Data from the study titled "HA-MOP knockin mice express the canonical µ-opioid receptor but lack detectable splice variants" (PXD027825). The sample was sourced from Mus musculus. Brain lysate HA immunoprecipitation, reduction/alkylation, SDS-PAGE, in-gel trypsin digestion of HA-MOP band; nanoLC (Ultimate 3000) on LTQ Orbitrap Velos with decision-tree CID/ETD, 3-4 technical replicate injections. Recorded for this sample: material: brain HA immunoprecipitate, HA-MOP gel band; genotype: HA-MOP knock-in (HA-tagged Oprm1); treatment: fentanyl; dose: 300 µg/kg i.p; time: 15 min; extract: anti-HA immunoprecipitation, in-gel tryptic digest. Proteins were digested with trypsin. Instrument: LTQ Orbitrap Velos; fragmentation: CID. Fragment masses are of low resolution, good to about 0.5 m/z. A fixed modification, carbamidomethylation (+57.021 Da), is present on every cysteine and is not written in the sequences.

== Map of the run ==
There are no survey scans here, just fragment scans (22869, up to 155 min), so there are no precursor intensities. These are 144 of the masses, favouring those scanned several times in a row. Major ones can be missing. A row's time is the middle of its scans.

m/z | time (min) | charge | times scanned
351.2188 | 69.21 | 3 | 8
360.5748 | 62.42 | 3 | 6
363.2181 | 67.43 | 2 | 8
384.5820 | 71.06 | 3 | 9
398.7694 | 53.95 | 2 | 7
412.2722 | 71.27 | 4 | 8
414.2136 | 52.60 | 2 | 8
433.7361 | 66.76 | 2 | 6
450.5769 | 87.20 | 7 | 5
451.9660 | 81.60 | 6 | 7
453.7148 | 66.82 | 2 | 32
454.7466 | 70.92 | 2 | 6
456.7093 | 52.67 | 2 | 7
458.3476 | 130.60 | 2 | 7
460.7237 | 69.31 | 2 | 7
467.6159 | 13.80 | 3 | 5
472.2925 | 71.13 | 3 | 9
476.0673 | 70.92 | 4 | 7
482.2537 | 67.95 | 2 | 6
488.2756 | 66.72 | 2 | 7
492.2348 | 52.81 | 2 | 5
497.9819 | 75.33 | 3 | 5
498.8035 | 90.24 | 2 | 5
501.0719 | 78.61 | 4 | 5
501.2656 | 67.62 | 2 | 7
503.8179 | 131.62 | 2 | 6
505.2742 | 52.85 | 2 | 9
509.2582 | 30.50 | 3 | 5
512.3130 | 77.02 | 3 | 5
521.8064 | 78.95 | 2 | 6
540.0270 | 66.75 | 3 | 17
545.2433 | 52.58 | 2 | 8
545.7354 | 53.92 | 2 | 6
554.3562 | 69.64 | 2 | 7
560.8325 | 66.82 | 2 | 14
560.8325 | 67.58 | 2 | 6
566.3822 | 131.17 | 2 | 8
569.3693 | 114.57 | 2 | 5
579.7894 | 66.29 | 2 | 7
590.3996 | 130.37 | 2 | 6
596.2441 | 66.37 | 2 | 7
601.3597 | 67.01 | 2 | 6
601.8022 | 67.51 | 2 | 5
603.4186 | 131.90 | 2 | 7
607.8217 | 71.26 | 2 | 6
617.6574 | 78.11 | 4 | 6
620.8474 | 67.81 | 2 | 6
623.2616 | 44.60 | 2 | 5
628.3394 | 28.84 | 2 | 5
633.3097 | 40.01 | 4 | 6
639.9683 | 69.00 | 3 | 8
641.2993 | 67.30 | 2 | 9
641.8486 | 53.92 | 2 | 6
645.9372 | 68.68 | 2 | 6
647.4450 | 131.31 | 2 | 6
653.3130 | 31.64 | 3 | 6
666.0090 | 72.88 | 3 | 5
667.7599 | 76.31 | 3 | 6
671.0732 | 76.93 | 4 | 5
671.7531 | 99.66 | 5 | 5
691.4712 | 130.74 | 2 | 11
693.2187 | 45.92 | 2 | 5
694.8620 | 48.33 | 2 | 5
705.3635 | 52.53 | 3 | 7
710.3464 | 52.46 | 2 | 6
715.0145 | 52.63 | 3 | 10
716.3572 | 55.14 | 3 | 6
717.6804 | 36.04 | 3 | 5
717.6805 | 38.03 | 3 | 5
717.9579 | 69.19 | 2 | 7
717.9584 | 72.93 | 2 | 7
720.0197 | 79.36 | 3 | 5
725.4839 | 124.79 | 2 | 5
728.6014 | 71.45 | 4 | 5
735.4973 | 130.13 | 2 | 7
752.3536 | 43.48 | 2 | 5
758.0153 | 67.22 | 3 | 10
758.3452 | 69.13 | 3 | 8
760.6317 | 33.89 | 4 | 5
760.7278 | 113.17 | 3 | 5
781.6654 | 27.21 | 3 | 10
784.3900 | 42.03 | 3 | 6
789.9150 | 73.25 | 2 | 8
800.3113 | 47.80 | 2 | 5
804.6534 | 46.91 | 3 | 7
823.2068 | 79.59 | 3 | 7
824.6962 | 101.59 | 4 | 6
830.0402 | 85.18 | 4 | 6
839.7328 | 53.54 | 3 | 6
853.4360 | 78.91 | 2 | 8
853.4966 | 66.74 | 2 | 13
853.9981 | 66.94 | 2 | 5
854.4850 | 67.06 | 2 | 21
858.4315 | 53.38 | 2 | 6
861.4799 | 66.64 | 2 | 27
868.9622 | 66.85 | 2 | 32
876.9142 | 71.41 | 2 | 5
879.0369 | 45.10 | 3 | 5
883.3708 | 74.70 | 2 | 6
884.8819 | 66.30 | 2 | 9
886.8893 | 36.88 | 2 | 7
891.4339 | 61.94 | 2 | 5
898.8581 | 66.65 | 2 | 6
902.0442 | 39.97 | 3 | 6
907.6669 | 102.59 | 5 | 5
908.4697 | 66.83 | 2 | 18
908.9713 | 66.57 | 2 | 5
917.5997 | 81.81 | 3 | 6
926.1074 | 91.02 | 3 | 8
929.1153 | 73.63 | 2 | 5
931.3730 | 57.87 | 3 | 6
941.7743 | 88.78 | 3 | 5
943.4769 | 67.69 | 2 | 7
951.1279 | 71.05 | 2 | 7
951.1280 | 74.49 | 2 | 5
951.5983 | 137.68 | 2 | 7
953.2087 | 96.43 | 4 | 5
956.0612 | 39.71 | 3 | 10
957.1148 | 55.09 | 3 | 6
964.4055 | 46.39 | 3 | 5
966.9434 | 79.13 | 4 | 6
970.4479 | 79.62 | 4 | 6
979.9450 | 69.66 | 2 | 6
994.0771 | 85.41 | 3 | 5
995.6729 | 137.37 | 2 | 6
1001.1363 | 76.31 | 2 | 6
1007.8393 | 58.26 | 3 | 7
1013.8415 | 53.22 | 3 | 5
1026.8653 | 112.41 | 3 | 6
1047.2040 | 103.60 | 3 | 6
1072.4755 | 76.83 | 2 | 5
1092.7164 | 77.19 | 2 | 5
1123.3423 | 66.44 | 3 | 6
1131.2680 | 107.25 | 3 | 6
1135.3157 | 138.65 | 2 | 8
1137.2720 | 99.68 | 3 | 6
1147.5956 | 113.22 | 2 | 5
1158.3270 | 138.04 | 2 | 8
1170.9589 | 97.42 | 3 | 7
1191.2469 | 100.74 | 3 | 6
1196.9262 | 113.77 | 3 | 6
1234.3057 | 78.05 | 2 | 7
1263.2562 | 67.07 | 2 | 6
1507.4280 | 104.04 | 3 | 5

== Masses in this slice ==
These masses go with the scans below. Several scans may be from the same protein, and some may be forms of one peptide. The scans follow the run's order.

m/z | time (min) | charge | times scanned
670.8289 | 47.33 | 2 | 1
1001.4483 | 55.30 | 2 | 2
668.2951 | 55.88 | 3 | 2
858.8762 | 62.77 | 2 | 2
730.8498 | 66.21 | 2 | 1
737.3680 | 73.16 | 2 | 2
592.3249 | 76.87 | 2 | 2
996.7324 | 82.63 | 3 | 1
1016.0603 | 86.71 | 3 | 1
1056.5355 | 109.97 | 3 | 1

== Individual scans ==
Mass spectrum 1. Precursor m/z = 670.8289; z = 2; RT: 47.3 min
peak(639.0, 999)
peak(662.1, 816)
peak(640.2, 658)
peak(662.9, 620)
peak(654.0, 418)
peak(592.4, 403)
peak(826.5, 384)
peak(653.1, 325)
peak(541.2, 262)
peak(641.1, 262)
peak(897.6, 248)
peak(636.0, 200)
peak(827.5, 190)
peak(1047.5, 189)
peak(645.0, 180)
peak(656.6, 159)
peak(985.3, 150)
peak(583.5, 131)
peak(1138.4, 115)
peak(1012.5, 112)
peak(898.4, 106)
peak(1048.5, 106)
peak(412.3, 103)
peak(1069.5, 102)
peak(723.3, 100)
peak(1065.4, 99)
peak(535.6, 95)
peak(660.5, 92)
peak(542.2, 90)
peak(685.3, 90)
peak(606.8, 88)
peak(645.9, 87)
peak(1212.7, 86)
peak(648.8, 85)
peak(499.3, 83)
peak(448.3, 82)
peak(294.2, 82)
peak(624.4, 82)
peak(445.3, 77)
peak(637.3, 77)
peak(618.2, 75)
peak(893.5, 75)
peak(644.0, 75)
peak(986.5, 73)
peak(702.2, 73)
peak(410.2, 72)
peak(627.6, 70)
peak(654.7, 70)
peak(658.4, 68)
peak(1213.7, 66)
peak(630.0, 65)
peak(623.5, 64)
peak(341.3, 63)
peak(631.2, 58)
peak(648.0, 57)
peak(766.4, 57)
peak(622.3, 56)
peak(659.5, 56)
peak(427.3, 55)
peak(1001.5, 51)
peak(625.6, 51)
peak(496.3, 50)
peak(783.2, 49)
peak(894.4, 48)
Interpreted peaks: 294.2 is y2 +M[Oxidation]K | 496.3 is y4 +SD | 624.4 is y5 +Q | 723.3 is y6 +V | 893.5 is y8 +AV | 1065.4 is y10 +GD | 1212.7 is y11 +F | 606.8 is y11^2 | 448.3 is b4 | 618.2 is b6 +AV | 1047.5 is b10 | 662.1 is precursor-H2O^2 | 894.4 is y8 M+1 | 1048.5 is b10 M+1 | 1213.7 is y11 M+1
Leading candidate: KFGDAVVQSDM[Oxidation]K [almost certain, 99%]
Source protein: Heat shock 70 kDa protein 1A (Hspa1a, Q61696) (or a close relative)

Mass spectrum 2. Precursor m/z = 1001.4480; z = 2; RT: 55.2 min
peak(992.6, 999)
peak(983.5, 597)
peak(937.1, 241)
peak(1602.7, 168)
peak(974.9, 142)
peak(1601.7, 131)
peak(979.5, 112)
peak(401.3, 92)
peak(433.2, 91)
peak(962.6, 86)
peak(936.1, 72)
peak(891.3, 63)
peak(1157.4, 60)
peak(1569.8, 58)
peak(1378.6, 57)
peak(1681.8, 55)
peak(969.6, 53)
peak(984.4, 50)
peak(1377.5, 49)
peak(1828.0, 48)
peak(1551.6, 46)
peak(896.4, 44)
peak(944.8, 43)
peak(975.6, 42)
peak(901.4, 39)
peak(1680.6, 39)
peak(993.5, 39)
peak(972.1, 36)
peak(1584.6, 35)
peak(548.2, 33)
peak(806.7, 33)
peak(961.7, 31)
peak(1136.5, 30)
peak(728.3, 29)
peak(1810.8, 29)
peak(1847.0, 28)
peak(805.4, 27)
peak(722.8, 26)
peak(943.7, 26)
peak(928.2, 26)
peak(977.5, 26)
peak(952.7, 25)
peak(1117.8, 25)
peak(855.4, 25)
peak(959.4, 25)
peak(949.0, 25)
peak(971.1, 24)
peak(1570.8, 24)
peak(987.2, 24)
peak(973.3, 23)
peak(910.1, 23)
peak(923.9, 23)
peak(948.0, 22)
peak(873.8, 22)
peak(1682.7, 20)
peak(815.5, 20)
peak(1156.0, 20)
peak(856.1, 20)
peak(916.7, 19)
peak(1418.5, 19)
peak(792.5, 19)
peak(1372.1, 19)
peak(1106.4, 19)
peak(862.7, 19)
Interpreted peaks: 433.2 is y3 +EER | 548.2 is y4 +D | 896.4 is y7 +FNS | 1377.5 is y12 | 1601.7 is y14 +HS | 937.1 is y16^2 +RD | 401.3 is b3 +ERD | 1106.4 is b10 | 1569.8 is b14 | 977.5 is y8-H2O | 1584.6 is y14-NH3 | 805.4 is b7-H2O | 1551.6 is b14-H2O | 1680.6 is b15-H2O | 1681.8 is b15-NH3 | 1810.8 is b16-NH3 | 979.5 is a9 | 992.6 is precursor-H2O^2 | 1570.8 is b14 M+1 | 1682.7 is b15-NH3 M+1
Leading candidate: ERDHSPTPSVFNSDEER [almost certain, 99%]
Source protein: Pre-mRNA 3'-end-processing factor FIP1 (Fip1l1, Q9D824)

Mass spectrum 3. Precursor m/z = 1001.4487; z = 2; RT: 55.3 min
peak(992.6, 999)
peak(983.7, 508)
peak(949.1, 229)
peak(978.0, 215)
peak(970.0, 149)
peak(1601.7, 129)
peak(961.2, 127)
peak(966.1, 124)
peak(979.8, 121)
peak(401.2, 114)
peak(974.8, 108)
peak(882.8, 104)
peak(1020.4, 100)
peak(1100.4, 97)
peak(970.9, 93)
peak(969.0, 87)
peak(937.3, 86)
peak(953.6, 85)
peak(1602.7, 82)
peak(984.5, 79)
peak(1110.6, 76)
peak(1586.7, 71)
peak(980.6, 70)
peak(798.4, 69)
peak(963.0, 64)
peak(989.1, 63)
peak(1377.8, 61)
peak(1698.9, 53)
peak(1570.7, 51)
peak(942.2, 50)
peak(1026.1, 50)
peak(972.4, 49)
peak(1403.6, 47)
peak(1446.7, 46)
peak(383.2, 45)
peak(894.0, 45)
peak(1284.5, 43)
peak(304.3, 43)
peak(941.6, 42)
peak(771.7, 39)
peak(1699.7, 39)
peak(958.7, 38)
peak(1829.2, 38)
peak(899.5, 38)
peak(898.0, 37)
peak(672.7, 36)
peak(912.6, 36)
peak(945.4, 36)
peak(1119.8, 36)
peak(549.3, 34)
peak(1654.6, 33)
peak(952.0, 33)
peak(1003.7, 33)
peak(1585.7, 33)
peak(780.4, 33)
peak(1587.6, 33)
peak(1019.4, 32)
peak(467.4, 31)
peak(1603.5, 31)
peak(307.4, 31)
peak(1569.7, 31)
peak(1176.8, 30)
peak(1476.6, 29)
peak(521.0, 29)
The same precursor as scan 2 and at about the same time. The peaks in common include that scan's b3, b14, y12, y14 and y16^2.
Interpreted peaks: 304.3 is y2 +ER | 1377.8 is y12 | 1601.7 is y14 +HS | 937.3 is y16^2 +RD | 401.2 is b3 +ERD | 1569.7 is b14 | 1446.7 is y13-H2O | 383.2 is b3-H2O | 521.0 is b4-NH3 | 992.6 is precursor-H2O^2 | 1602.7 is y14 M+1
Leading candidate: ERDHSPTPSVFNSDEER [highly likely, 90%]
Source protein: Pre-mRNA 3'-end-processing factor FIP1 (Fip1l1, Q9D824)

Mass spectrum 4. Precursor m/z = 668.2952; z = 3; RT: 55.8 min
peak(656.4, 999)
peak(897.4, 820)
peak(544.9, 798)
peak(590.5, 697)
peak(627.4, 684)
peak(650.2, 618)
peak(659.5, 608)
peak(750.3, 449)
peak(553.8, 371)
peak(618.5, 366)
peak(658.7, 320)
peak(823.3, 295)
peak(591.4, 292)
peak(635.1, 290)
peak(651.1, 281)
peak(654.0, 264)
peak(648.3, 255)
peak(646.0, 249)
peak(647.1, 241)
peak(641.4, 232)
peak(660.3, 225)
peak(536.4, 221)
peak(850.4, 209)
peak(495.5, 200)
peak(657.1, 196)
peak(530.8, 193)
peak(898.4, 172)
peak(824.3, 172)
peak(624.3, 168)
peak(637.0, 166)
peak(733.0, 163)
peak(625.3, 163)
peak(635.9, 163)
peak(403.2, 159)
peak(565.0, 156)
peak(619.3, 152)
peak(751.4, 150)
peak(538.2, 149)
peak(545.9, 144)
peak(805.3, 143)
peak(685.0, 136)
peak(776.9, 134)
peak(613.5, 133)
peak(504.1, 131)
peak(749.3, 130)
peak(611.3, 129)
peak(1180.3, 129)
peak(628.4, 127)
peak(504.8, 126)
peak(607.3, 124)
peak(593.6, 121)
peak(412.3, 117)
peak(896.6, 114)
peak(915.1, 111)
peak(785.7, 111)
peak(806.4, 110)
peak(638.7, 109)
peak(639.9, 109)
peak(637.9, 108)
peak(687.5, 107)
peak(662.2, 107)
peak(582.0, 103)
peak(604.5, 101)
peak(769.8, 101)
Interpreted peaks: 635.1 is y5 | 750.3 is y6 +N[Deamidated] | 897.4 is y7 +F | 590.5 is y10^2 +PSV | 641.4 is y11^2 +T | 538.2 is b4 | 823.3 is b7 +SPT | 412.3 is b7^2 | 553.8 is b10^2 +PSV | 627.4 is b11^2 +F | 685.0 is b12^2 +N[Deamidated] | 915.1 is b16^2 | 805.3 is b7-H2O | 544.9 is b10-H2O^2 | 618.5 is b11-H2O^2 | 850.4 is b15^2 or y15-H2O^2 | 751.4 is y6 M+1 | 824.3 is b7 M+1 | 898.4 is y7 M+1
Leading candidate: ERDHSPTPSVFN[Deamidated]SDEER [highly likely, 95%]
Source protein: Pre-mRNA 3'-end-processing factor FIP1 (Fip1l1, Q9D824)

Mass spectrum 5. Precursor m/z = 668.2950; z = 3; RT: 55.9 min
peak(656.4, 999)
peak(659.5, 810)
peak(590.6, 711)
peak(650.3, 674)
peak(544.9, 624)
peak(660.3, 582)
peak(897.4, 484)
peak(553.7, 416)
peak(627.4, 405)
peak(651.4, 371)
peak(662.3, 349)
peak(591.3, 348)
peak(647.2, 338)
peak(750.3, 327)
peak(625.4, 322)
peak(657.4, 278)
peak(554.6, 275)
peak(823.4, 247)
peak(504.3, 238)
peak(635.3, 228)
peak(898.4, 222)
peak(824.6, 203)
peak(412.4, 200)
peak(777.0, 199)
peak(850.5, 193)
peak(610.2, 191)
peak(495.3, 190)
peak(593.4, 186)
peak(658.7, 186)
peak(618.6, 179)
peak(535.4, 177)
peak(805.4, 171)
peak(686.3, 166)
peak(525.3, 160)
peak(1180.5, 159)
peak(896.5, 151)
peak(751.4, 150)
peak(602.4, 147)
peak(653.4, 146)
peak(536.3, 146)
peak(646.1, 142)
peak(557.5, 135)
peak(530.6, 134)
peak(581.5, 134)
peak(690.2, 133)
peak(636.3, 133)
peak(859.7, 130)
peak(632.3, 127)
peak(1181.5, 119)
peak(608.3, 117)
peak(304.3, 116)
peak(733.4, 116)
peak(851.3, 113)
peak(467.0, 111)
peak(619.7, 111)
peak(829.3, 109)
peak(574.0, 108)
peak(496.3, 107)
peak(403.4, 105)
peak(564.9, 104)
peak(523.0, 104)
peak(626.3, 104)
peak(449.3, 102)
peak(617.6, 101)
Same precursor as scan 4 and at about the same time. Recurring here: that scan's b7, b7^2, b10^2, b11^2, y5, y6, y7 and y10^2.
Interpreted peaks: 635.3 is y5 | 750.3 is y6 +N[Deamidated] | 897.4 is y7 +F | 449.3 is y7^2 | 1180.5 is y10 +PSV | 590.6 is y10^2 | 690.2 is y12^2 +PT | 733.4 is y13^2 +S | 859.7 is y15^2 +DH | 823.4 is b7 | 412.4 is b7^2 | 504.3 is b9^2 +PS | 553.7 is b10^2 +V | 627.4 is b11^2 +F | 608.3 is b5-NH3 | 805.4 is b7-H2O | 495.3 is b9-H2O^2 | 544.9 is b10-H2O^2 | 777.0 is b14-H2O^2 | 625.4 is b5 or y16^3 | 850.5 is b15^2 or y15-H2O^2 | 662.3 is precursor-H2O^3 | 751.4 is y6 M+1 | 898.4 is y7 M+1 | 1181.5 is y10 M+1
Leading candidate: ERDHSPTPSVFN[Deamidated]SDEER [highly likely, 90%]
Source protein: Pre-mRNA 3'-end-processing factor FIP1 (Fip1l1, Q9D824)

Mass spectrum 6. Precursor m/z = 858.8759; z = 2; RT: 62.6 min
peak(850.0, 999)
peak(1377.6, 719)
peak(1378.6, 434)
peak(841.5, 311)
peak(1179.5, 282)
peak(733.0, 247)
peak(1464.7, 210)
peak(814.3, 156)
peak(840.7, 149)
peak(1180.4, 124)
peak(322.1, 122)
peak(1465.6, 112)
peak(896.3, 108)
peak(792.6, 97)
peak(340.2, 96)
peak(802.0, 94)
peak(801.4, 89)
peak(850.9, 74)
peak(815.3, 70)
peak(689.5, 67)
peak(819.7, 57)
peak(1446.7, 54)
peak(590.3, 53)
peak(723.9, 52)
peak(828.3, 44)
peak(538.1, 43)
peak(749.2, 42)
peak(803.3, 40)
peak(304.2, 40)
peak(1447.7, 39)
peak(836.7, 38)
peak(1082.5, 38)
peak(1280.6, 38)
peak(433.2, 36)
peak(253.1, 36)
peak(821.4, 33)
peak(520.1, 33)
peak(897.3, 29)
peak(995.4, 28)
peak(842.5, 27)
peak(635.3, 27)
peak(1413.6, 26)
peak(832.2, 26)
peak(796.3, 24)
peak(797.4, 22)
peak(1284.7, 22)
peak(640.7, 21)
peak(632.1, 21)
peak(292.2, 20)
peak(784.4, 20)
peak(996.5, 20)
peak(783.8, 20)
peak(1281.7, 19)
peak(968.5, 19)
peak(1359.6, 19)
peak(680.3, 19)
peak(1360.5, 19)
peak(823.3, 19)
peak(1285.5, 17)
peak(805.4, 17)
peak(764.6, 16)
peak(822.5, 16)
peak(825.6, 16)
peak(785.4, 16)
Compared with scan 2, the neutral mass is about 285.14 Da lighter. The peaks in common include scan 2's y3, y7 and y12. Moved by the same mass: scan 2's b10 to 821.4 (b8 here), b14 to 1284.7 (b12 here).
Interpreted peaks: 304.2 is y2 +ER | 433.2 is y3 +E | 749.2 is y6 +NSD | 896.3 is y7 +F | 995.4 is y8 +V | 1179.5 is y10 +PS | 590.3 is y10^2 | 1280.6 is y11 +T | 640.7 is y11^2 | 1377.6 is y12 +P | 689.5 is y12^2 | 1464.7 is y13 +S | 733.0 is y13^2 | 801.4 is y14^2 +H | 253.1 is b2 +DH | 340.2 is b3 +S | 538.1 is b5 +PT | 821.4 is b8 +PSV | 968.5 is b9 +F | 1284.7 is b12 +NSD | 1413.6 is b13 +E | 1359.6 is y12-H2O | 1446.7 is y13-H2O | 723.9 is y13-H2O^2 | 322.1 is b3-H2O | 520.1 is b5-H2O | 803.3 is b8-H2O | 850.0 is precursor-H2O^2 | 822.5 is b8 M+1 | 897.3 is y7 M+1 | 996.5 is y8 M+1 | 1180.4 is y10 M+1 | 1281.7 is y11 M+1 | 1285.5 is b12 M+1 | 1378.6 is y12 M+1 | 1447.7 is y13-H2O M+1 | 1465.6 is y13 M+1
Leading candidate: DHSPTPSVFNSDEER [almost certain, 99%]
Source protein: Pre-mRNA 3'-end-processing factor FIP1 (Fip1l1, Q9D824)

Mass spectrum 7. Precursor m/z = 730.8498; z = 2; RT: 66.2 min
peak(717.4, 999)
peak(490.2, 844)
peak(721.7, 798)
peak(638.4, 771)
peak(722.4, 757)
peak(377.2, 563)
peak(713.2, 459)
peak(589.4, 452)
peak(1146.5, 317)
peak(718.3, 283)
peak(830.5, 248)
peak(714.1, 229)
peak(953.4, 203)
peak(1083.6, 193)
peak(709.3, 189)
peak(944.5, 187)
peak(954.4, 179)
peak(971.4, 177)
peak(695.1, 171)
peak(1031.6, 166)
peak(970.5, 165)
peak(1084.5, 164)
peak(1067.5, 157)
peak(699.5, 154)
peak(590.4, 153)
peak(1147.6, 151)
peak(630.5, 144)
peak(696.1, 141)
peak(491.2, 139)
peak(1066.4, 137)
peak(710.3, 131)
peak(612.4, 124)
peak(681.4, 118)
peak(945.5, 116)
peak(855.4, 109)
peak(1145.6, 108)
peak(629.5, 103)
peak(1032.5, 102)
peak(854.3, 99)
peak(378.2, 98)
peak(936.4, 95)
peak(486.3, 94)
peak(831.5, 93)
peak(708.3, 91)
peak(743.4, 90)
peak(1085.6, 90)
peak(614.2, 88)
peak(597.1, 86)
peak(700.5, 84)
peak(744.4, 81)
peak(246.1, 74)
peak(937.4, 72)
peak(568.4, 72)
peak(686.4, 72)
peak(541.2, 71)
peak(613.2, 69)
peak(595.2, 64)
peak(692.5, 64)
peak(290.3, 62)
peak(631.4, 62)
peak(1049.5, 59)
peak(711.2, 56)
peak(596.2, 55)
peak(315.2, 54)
Interpreted peaks: 290.3 is y2 +DR | 377.2 is y3 +S | 490.2 is y4 +L | 589.4 is y5 +V | 717.4 is y6 +Q | 830.5 is y7 +I | 944.5 is y8 +N | 1031.6 is y9 +S | 1146.5 is y10 +N[Deamidated] | 638.4 is y11^2 +E | 315.2 is b3 +ANE | 971.4 is b9 | 686.4 is y12-H2O^2 | 614.2 is b6-NH3 | 854.3 is b8-H2O | 855.4 is b8-NH3 | 953.4 is b9-H2O | 1066.4 is b10-H2O | 1067.5 is b10-NH3 | 721.7 is precursor-H2O^2 | 378.2 is y3 M+1 | 491.2 is y4 M+1 | 590.4 is y5 M+1 | 718.3 is y6 M+1 | 831.5 is y7 M+1 | 945.5 is y8 M+1 | 1032.5 is y9 M+1 | 1147.6 is y10 M+1
Leading candidate: ANEN[Deamidated]SNIQVLSDR [highly likely, 90%]; or ANENSN[Deamidated]IQVLSDR [less likely, 5%]
Source protein: Pre-mRNA 3'-end-processing factor FIP1 (Fip1l1, Q9D824)

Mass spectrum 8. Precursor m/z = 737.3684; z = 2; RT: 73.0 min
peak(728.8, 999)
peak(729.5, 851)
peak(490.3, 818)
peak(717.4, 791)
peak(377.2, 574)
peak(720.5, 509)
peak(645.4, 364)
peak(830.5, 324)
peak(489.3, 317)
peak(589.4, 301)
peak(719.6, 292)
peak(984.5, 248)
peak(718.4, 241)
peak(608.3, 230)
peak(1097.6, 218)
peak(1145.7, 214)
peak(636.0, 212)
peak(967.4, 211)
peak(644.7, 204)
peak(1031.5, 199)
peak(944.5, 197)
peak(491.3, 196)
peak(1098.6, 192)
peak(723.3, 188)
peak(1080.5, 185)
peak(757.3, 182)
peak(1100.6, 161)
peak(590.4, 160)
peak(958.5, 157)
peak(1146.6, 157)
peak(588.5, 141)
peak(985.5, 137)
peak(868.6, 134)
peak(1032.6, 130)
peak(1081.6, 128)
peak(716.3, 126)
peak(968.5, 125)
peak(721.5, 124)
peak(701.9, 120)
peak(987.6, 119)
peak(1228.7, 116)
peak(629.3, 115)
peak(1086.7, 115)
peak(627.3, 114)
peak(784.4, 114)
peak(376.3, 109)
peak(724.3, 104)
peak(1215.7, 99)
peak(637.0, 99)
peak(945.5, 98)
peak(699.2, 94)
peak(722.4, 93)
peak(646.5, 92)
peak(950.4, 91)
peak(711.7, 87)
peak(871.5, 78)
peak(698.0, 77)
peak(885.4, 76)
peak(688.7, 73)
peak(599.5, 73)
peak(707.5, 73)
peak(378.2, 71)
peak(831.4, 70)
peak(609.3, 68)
Against scan 7, the neutral mass is about 13.04 Da heavier. Recurring here: scan 7's y3, y4, y5, y6, y7, y8 and y9. Moved by the same mass: scan 7's b9 to 984.5.
Interpreted peaks: 377.2 is y3 +SDR | 490.3 is y4 +L | 589.4 is y5 +V | 717.4 is y6 +Q | 830.5 is y7 +I | 944.5 is y8 +N | 1031.5 is y9 +S | 1145.7 is y10 +N | 701.9 is y12^2 +NE[Methyl] | 757.3 is b7 | 885.4 is b8 +Q | 984.5 is b9 +V | 1097.6 is b10 +L | 627.3 is b6-NH3 | 967.4 is b9-NH3 | 1080.5 is b10-NH3 | 728.8 is precursor-H2O^2 | 378.2 is y3 M+1 | 491.3 is y4 M+1 | 718.4 is y6 M+1 | 831.4 is y7 M+1 | 945.5 is y8 M+1 | 968.5 is b9-NH3 M+1 | 985.5 is b9 M+1 | 1032.6 is y9 M+1 | 1081.6 is b10-NH3 M+1 | 1098.6 is b10 M+1 | 1146.6 is y10 M+1
Leading candidate: ANE[Methyl]NSNIQVLSDR [highly likely, 85%]; or other [less likely, 15%]
Source protein: Pre-mRNA 3'-end-processing factor FIP1 (Fip1l1, Q9D824)

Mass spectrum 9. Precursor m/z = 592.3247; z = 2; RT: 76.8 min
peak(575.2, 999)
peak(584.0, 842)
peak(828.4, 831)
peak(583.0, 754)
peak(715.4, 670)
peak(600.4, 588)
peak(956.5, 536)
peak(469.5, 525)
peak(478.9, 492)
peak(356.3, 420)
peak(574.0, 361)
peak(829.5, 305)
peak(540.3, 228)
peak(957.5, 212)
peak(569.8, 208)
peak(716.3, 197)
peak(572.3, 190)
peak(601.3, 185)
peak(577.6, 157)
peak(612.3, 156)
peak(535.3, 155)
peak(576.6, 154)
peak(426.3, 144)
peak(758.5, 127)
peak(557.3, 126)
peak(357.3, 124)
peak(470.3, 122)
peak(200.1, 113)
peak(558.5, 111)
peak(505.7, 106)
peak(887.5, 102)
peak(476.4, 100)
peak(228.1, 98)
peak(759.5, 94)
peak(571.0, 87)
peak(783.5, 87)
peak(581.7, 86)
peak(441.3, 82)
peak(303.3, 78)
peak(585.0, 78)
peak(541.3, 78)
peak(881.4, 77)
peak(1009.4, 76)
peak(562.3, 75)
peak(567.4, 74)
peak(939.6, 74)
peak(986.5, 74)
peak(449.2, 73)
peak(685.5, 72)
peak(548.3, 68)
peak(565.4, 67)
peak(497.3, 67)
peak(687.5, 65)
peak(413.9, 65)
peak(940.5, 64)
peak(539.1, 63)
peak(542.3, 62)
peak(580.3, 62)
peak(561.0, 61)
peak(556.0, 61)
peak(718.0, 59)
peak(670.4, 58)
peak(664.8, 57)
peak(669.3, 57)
Interpreted peaks: 601.3 is y5 | 715.4 is y6 +N | 828.4 is y7 +L | 956.5 is y8 +Q | 478.9 is y8^2 | 228.1 is b2 +LN | 356.3 is b3 +Q | 469.5 is b4 +L | 1009.4 is b9 | 565.4 is b5-H2O | 200.1 is a2 | 441.3 is a4 | 583.0 is precursor-H2O^2 | 357.3 is b3 M+1 | 470.3 is b4 M+1 | 716.3 is y6 M+1 | 829.5 is y7 M+1 | 957.5 is y8 M+1
Leading candidate: LNQLNTPDLR [about even, 55%]; or LQNLNTPDLR [less likely, 15%]; or other [less likely, 30%]

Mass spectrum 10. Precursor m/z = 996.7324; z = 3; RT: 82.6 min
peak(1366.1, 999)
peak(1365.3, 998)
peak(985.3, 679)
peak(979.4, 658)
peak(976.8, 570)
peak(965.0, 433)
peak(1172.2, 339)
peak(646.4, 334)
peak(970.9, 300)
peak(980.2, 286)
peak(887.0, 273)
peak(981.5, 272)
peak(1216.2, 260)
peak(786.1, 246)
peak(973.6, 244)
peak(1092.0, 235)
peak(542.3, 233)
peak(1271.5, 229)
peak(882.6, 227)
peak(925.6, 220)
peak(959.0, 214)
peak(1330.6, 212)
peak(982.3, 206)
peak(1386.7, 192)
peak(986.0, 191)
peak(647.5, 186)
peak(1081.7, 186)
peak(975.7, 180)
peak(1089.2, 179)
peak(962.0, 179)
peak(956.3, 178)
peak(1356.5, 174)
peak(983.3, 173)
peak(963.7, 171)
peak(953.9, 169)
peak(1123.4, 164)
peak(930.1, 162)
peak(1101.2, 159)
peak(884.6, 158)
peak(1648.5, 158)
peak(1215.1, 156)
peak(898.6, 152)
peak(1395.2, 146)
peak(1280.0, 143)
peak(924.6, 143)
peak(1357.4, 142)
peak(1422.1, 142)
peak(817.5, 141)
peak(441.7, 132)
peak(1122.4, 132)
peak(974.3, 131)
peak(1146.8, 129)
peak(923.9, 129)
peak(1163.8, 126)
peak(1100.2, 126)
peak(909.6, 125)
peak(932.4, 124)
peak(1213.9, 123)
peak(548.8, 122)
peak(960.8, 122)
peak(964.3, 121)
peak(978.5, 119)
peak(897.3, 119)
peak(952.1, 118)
Interpreted peaks: 646.4 is y6 | 882.6 is y8 +HV | 981.5 is y9 +V | 548.8 is y10^2 +D | 786.1 is y14^2 | 887.0 is y16^2 +SD | 1089.2 is y20^2 | 1146.8 is y21^2 +D | 1215.1 is y22^2 +D[Cation:Na] | 1280.0 is y23^2 +E | 1101.2 is b10 | 1648.5 is b15 | 1122.4 is b20^2 | 1172.2 is b21^2 +V | 1365.3 is b25^2 | 542.3 is b5-H2O | 647.5 is y6 M+1
Leading candidate: VTETEDDSDSDSDDDEDDVHVTIGDIK with a sodium ion in place of a proton (+21.982 Da) (unlocalised) [highly likely, 90%]
Source protein: Pre-mRNA 3'-end-processing factor FIP1 (Fip1l1, Q9D824)

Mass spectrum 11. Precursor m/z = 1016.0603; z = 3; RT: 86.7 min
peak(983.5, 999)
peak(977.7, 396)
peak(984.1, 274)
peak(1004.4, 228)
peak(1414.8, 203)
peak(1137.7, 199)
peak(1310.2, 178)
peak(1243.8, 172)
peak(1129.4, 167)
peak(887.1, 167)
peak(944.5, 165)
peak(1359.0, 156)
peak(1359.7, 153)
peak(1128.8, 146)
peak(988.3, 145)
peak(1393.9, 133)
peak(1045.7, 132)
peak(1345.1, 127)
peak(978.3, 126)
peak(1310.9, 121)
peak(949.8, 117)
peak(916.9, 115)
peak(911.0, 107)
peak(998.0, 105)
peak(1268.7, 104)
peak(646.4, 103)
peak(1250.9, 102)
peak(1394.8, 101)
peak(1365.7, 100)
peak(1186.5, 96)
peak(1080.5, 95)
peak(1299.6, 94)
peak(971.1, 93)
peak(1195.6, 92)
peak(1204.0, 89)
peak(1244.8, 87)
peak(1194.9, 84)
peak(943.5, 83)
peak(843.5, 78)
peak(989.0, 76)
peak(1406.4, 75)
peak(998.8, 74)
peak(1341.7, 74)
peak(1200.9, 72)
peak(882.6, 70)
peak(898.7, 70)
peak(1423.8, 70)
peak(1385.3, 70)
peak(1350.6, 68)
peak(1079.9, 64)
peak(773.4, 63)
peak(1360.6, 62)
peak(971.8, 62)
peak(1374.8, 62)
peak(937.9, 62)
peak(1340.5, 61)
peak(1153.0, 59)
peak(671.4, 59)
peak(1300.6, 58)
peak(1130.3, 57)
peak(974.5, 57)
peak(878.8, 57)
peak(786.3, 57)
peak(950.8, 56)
Against scan 10, this peptide measures about 57.98 Da heavier. Shared peaks include that scan's y6, y8 and y16^2. Shifted by that mass, divided by the ion's charge: that scan's b21^2 to 1200.9, b25^2 to 1393.9, y22^2 to 1243.8.
Interpreted peaks: 646.4 is y6 | 882.6 is y8 +HV | 843.5 is y15^2 | 887.1 is y16^2 +S | 944.5 is y17^2 +D | 988.3 is y18^2 +S | 1045.7 is y19^2 +D | 1129.4 is y20^2 +S[Phospho] | 1186.5 is y21^2 +D | 1243.8 is y22^2 +D | 1359.0 is y24^2 +TE | 1423.8 is y25^2 +E | 1200.9 is b21^2 | 1393.9 is b25^2 | 1079.9 is y20-H3PO4^2 | 1137.7 is y21-H3PO4^2 | 1310.2 is y24-H3PO4^2 | 1374.8 is y25-H3PO4^2 | 974.5 is b9-H3PO4 | 1345.1 is b25-H3PO4^2 | 983.5 is precursor-H3PO4^3
Leading candidate: VTETEDDS[Phospho]DSDSDDDEDDVHVTIGDIK [highly likely, 85%]; or VTETEDDSDS[Phospho]DSDDDEDDVHVTIGDIK [less likely, 15%]
Source protein: Pre-mRNA 3'-end-processing factor FIP1 (Fip1l1, Q9D824)

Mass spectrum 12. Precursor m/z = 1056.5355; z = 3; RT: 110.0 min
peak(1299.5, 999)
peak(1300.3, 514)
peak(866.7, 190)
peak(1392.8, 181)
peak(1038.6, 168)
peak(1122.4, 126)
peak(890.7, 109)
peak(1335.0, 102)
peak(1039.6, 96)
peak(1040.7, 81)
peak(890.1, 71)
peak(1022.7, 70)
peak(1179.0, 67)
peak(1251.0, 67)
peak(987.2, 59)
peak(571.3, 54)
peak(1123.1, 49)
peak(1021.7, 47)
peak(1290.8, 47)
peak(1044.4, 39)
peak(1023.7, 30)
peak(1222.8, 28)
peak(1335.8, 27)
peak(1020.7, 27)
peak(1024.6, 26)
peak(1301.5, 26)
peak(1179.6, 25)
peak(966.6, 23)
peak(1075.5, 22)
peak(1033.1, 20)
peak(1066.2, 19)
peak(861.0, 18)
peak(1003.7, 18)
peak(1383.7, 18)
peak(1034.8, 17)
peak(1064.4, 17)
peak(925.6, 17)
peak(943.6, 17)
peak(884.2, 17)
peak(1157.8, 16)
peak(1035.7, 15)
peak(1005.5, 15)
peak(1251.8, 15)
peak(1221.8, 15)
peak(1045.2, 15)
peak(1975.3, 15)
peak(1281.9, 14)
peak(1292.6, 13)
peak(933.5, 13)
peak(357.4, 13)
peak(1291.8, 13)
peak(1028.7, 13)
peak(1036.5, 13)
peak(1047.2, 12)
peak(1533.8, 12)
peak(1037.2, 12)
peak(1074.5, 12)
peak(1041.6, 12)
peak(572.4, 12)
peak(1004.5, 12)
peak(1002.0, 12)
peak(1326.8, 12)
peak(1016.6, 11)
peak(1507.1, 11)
Interpreted peaks: no assignments
Leading candidate: unknown

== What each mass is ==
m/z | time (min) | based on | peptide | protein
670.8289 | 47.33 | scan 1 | KFGDAVVQSDM[Oxidation]K | Hspa1a (or a close relative)
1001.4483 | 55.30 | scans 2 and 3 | ERDHSPTPSVFNSDEER | Fip1l1
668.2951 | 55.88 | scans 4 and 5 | ERDHSPTPSVFN[Deamidated]SDEER | Fip1l1
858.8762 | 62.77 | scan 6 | DHSPTPSVFNSDEER | Fip1l1
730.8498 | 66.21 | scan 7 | ANEN[Deamidated]SNIQVLSDR (site uncertain) | Fip1l1
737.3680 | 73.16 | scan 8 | ANE[Methyl]NSNIQVLSDR | Fip1l1
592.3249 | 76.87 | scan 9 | LNQLNTPDLR (uncertain) | -
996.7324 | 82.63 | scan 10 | VTETEDDSDSDSDDDEDDVHVTIGDIK with a sodium ion in place of a proton (+21.982 Da); the site is not settled | Fip1l1
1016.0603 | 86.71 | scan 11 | VTETEDDS[Phospho]DSDSDDDEDDVHVTIGDIK (site uncertain) | Fip1l1
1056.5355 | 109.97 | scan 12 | not assigned | -

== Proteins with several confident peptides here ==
- Scans 2, 3, 4, 5, 6, 7, 8, 10 and 11: 4 peptides of Pre-mRNA 3'-end-processing factor FIP1 (Fip1l1, Q9D824). These scans cover residues 77-103, 308-320 and 475-491 of its 581 residues.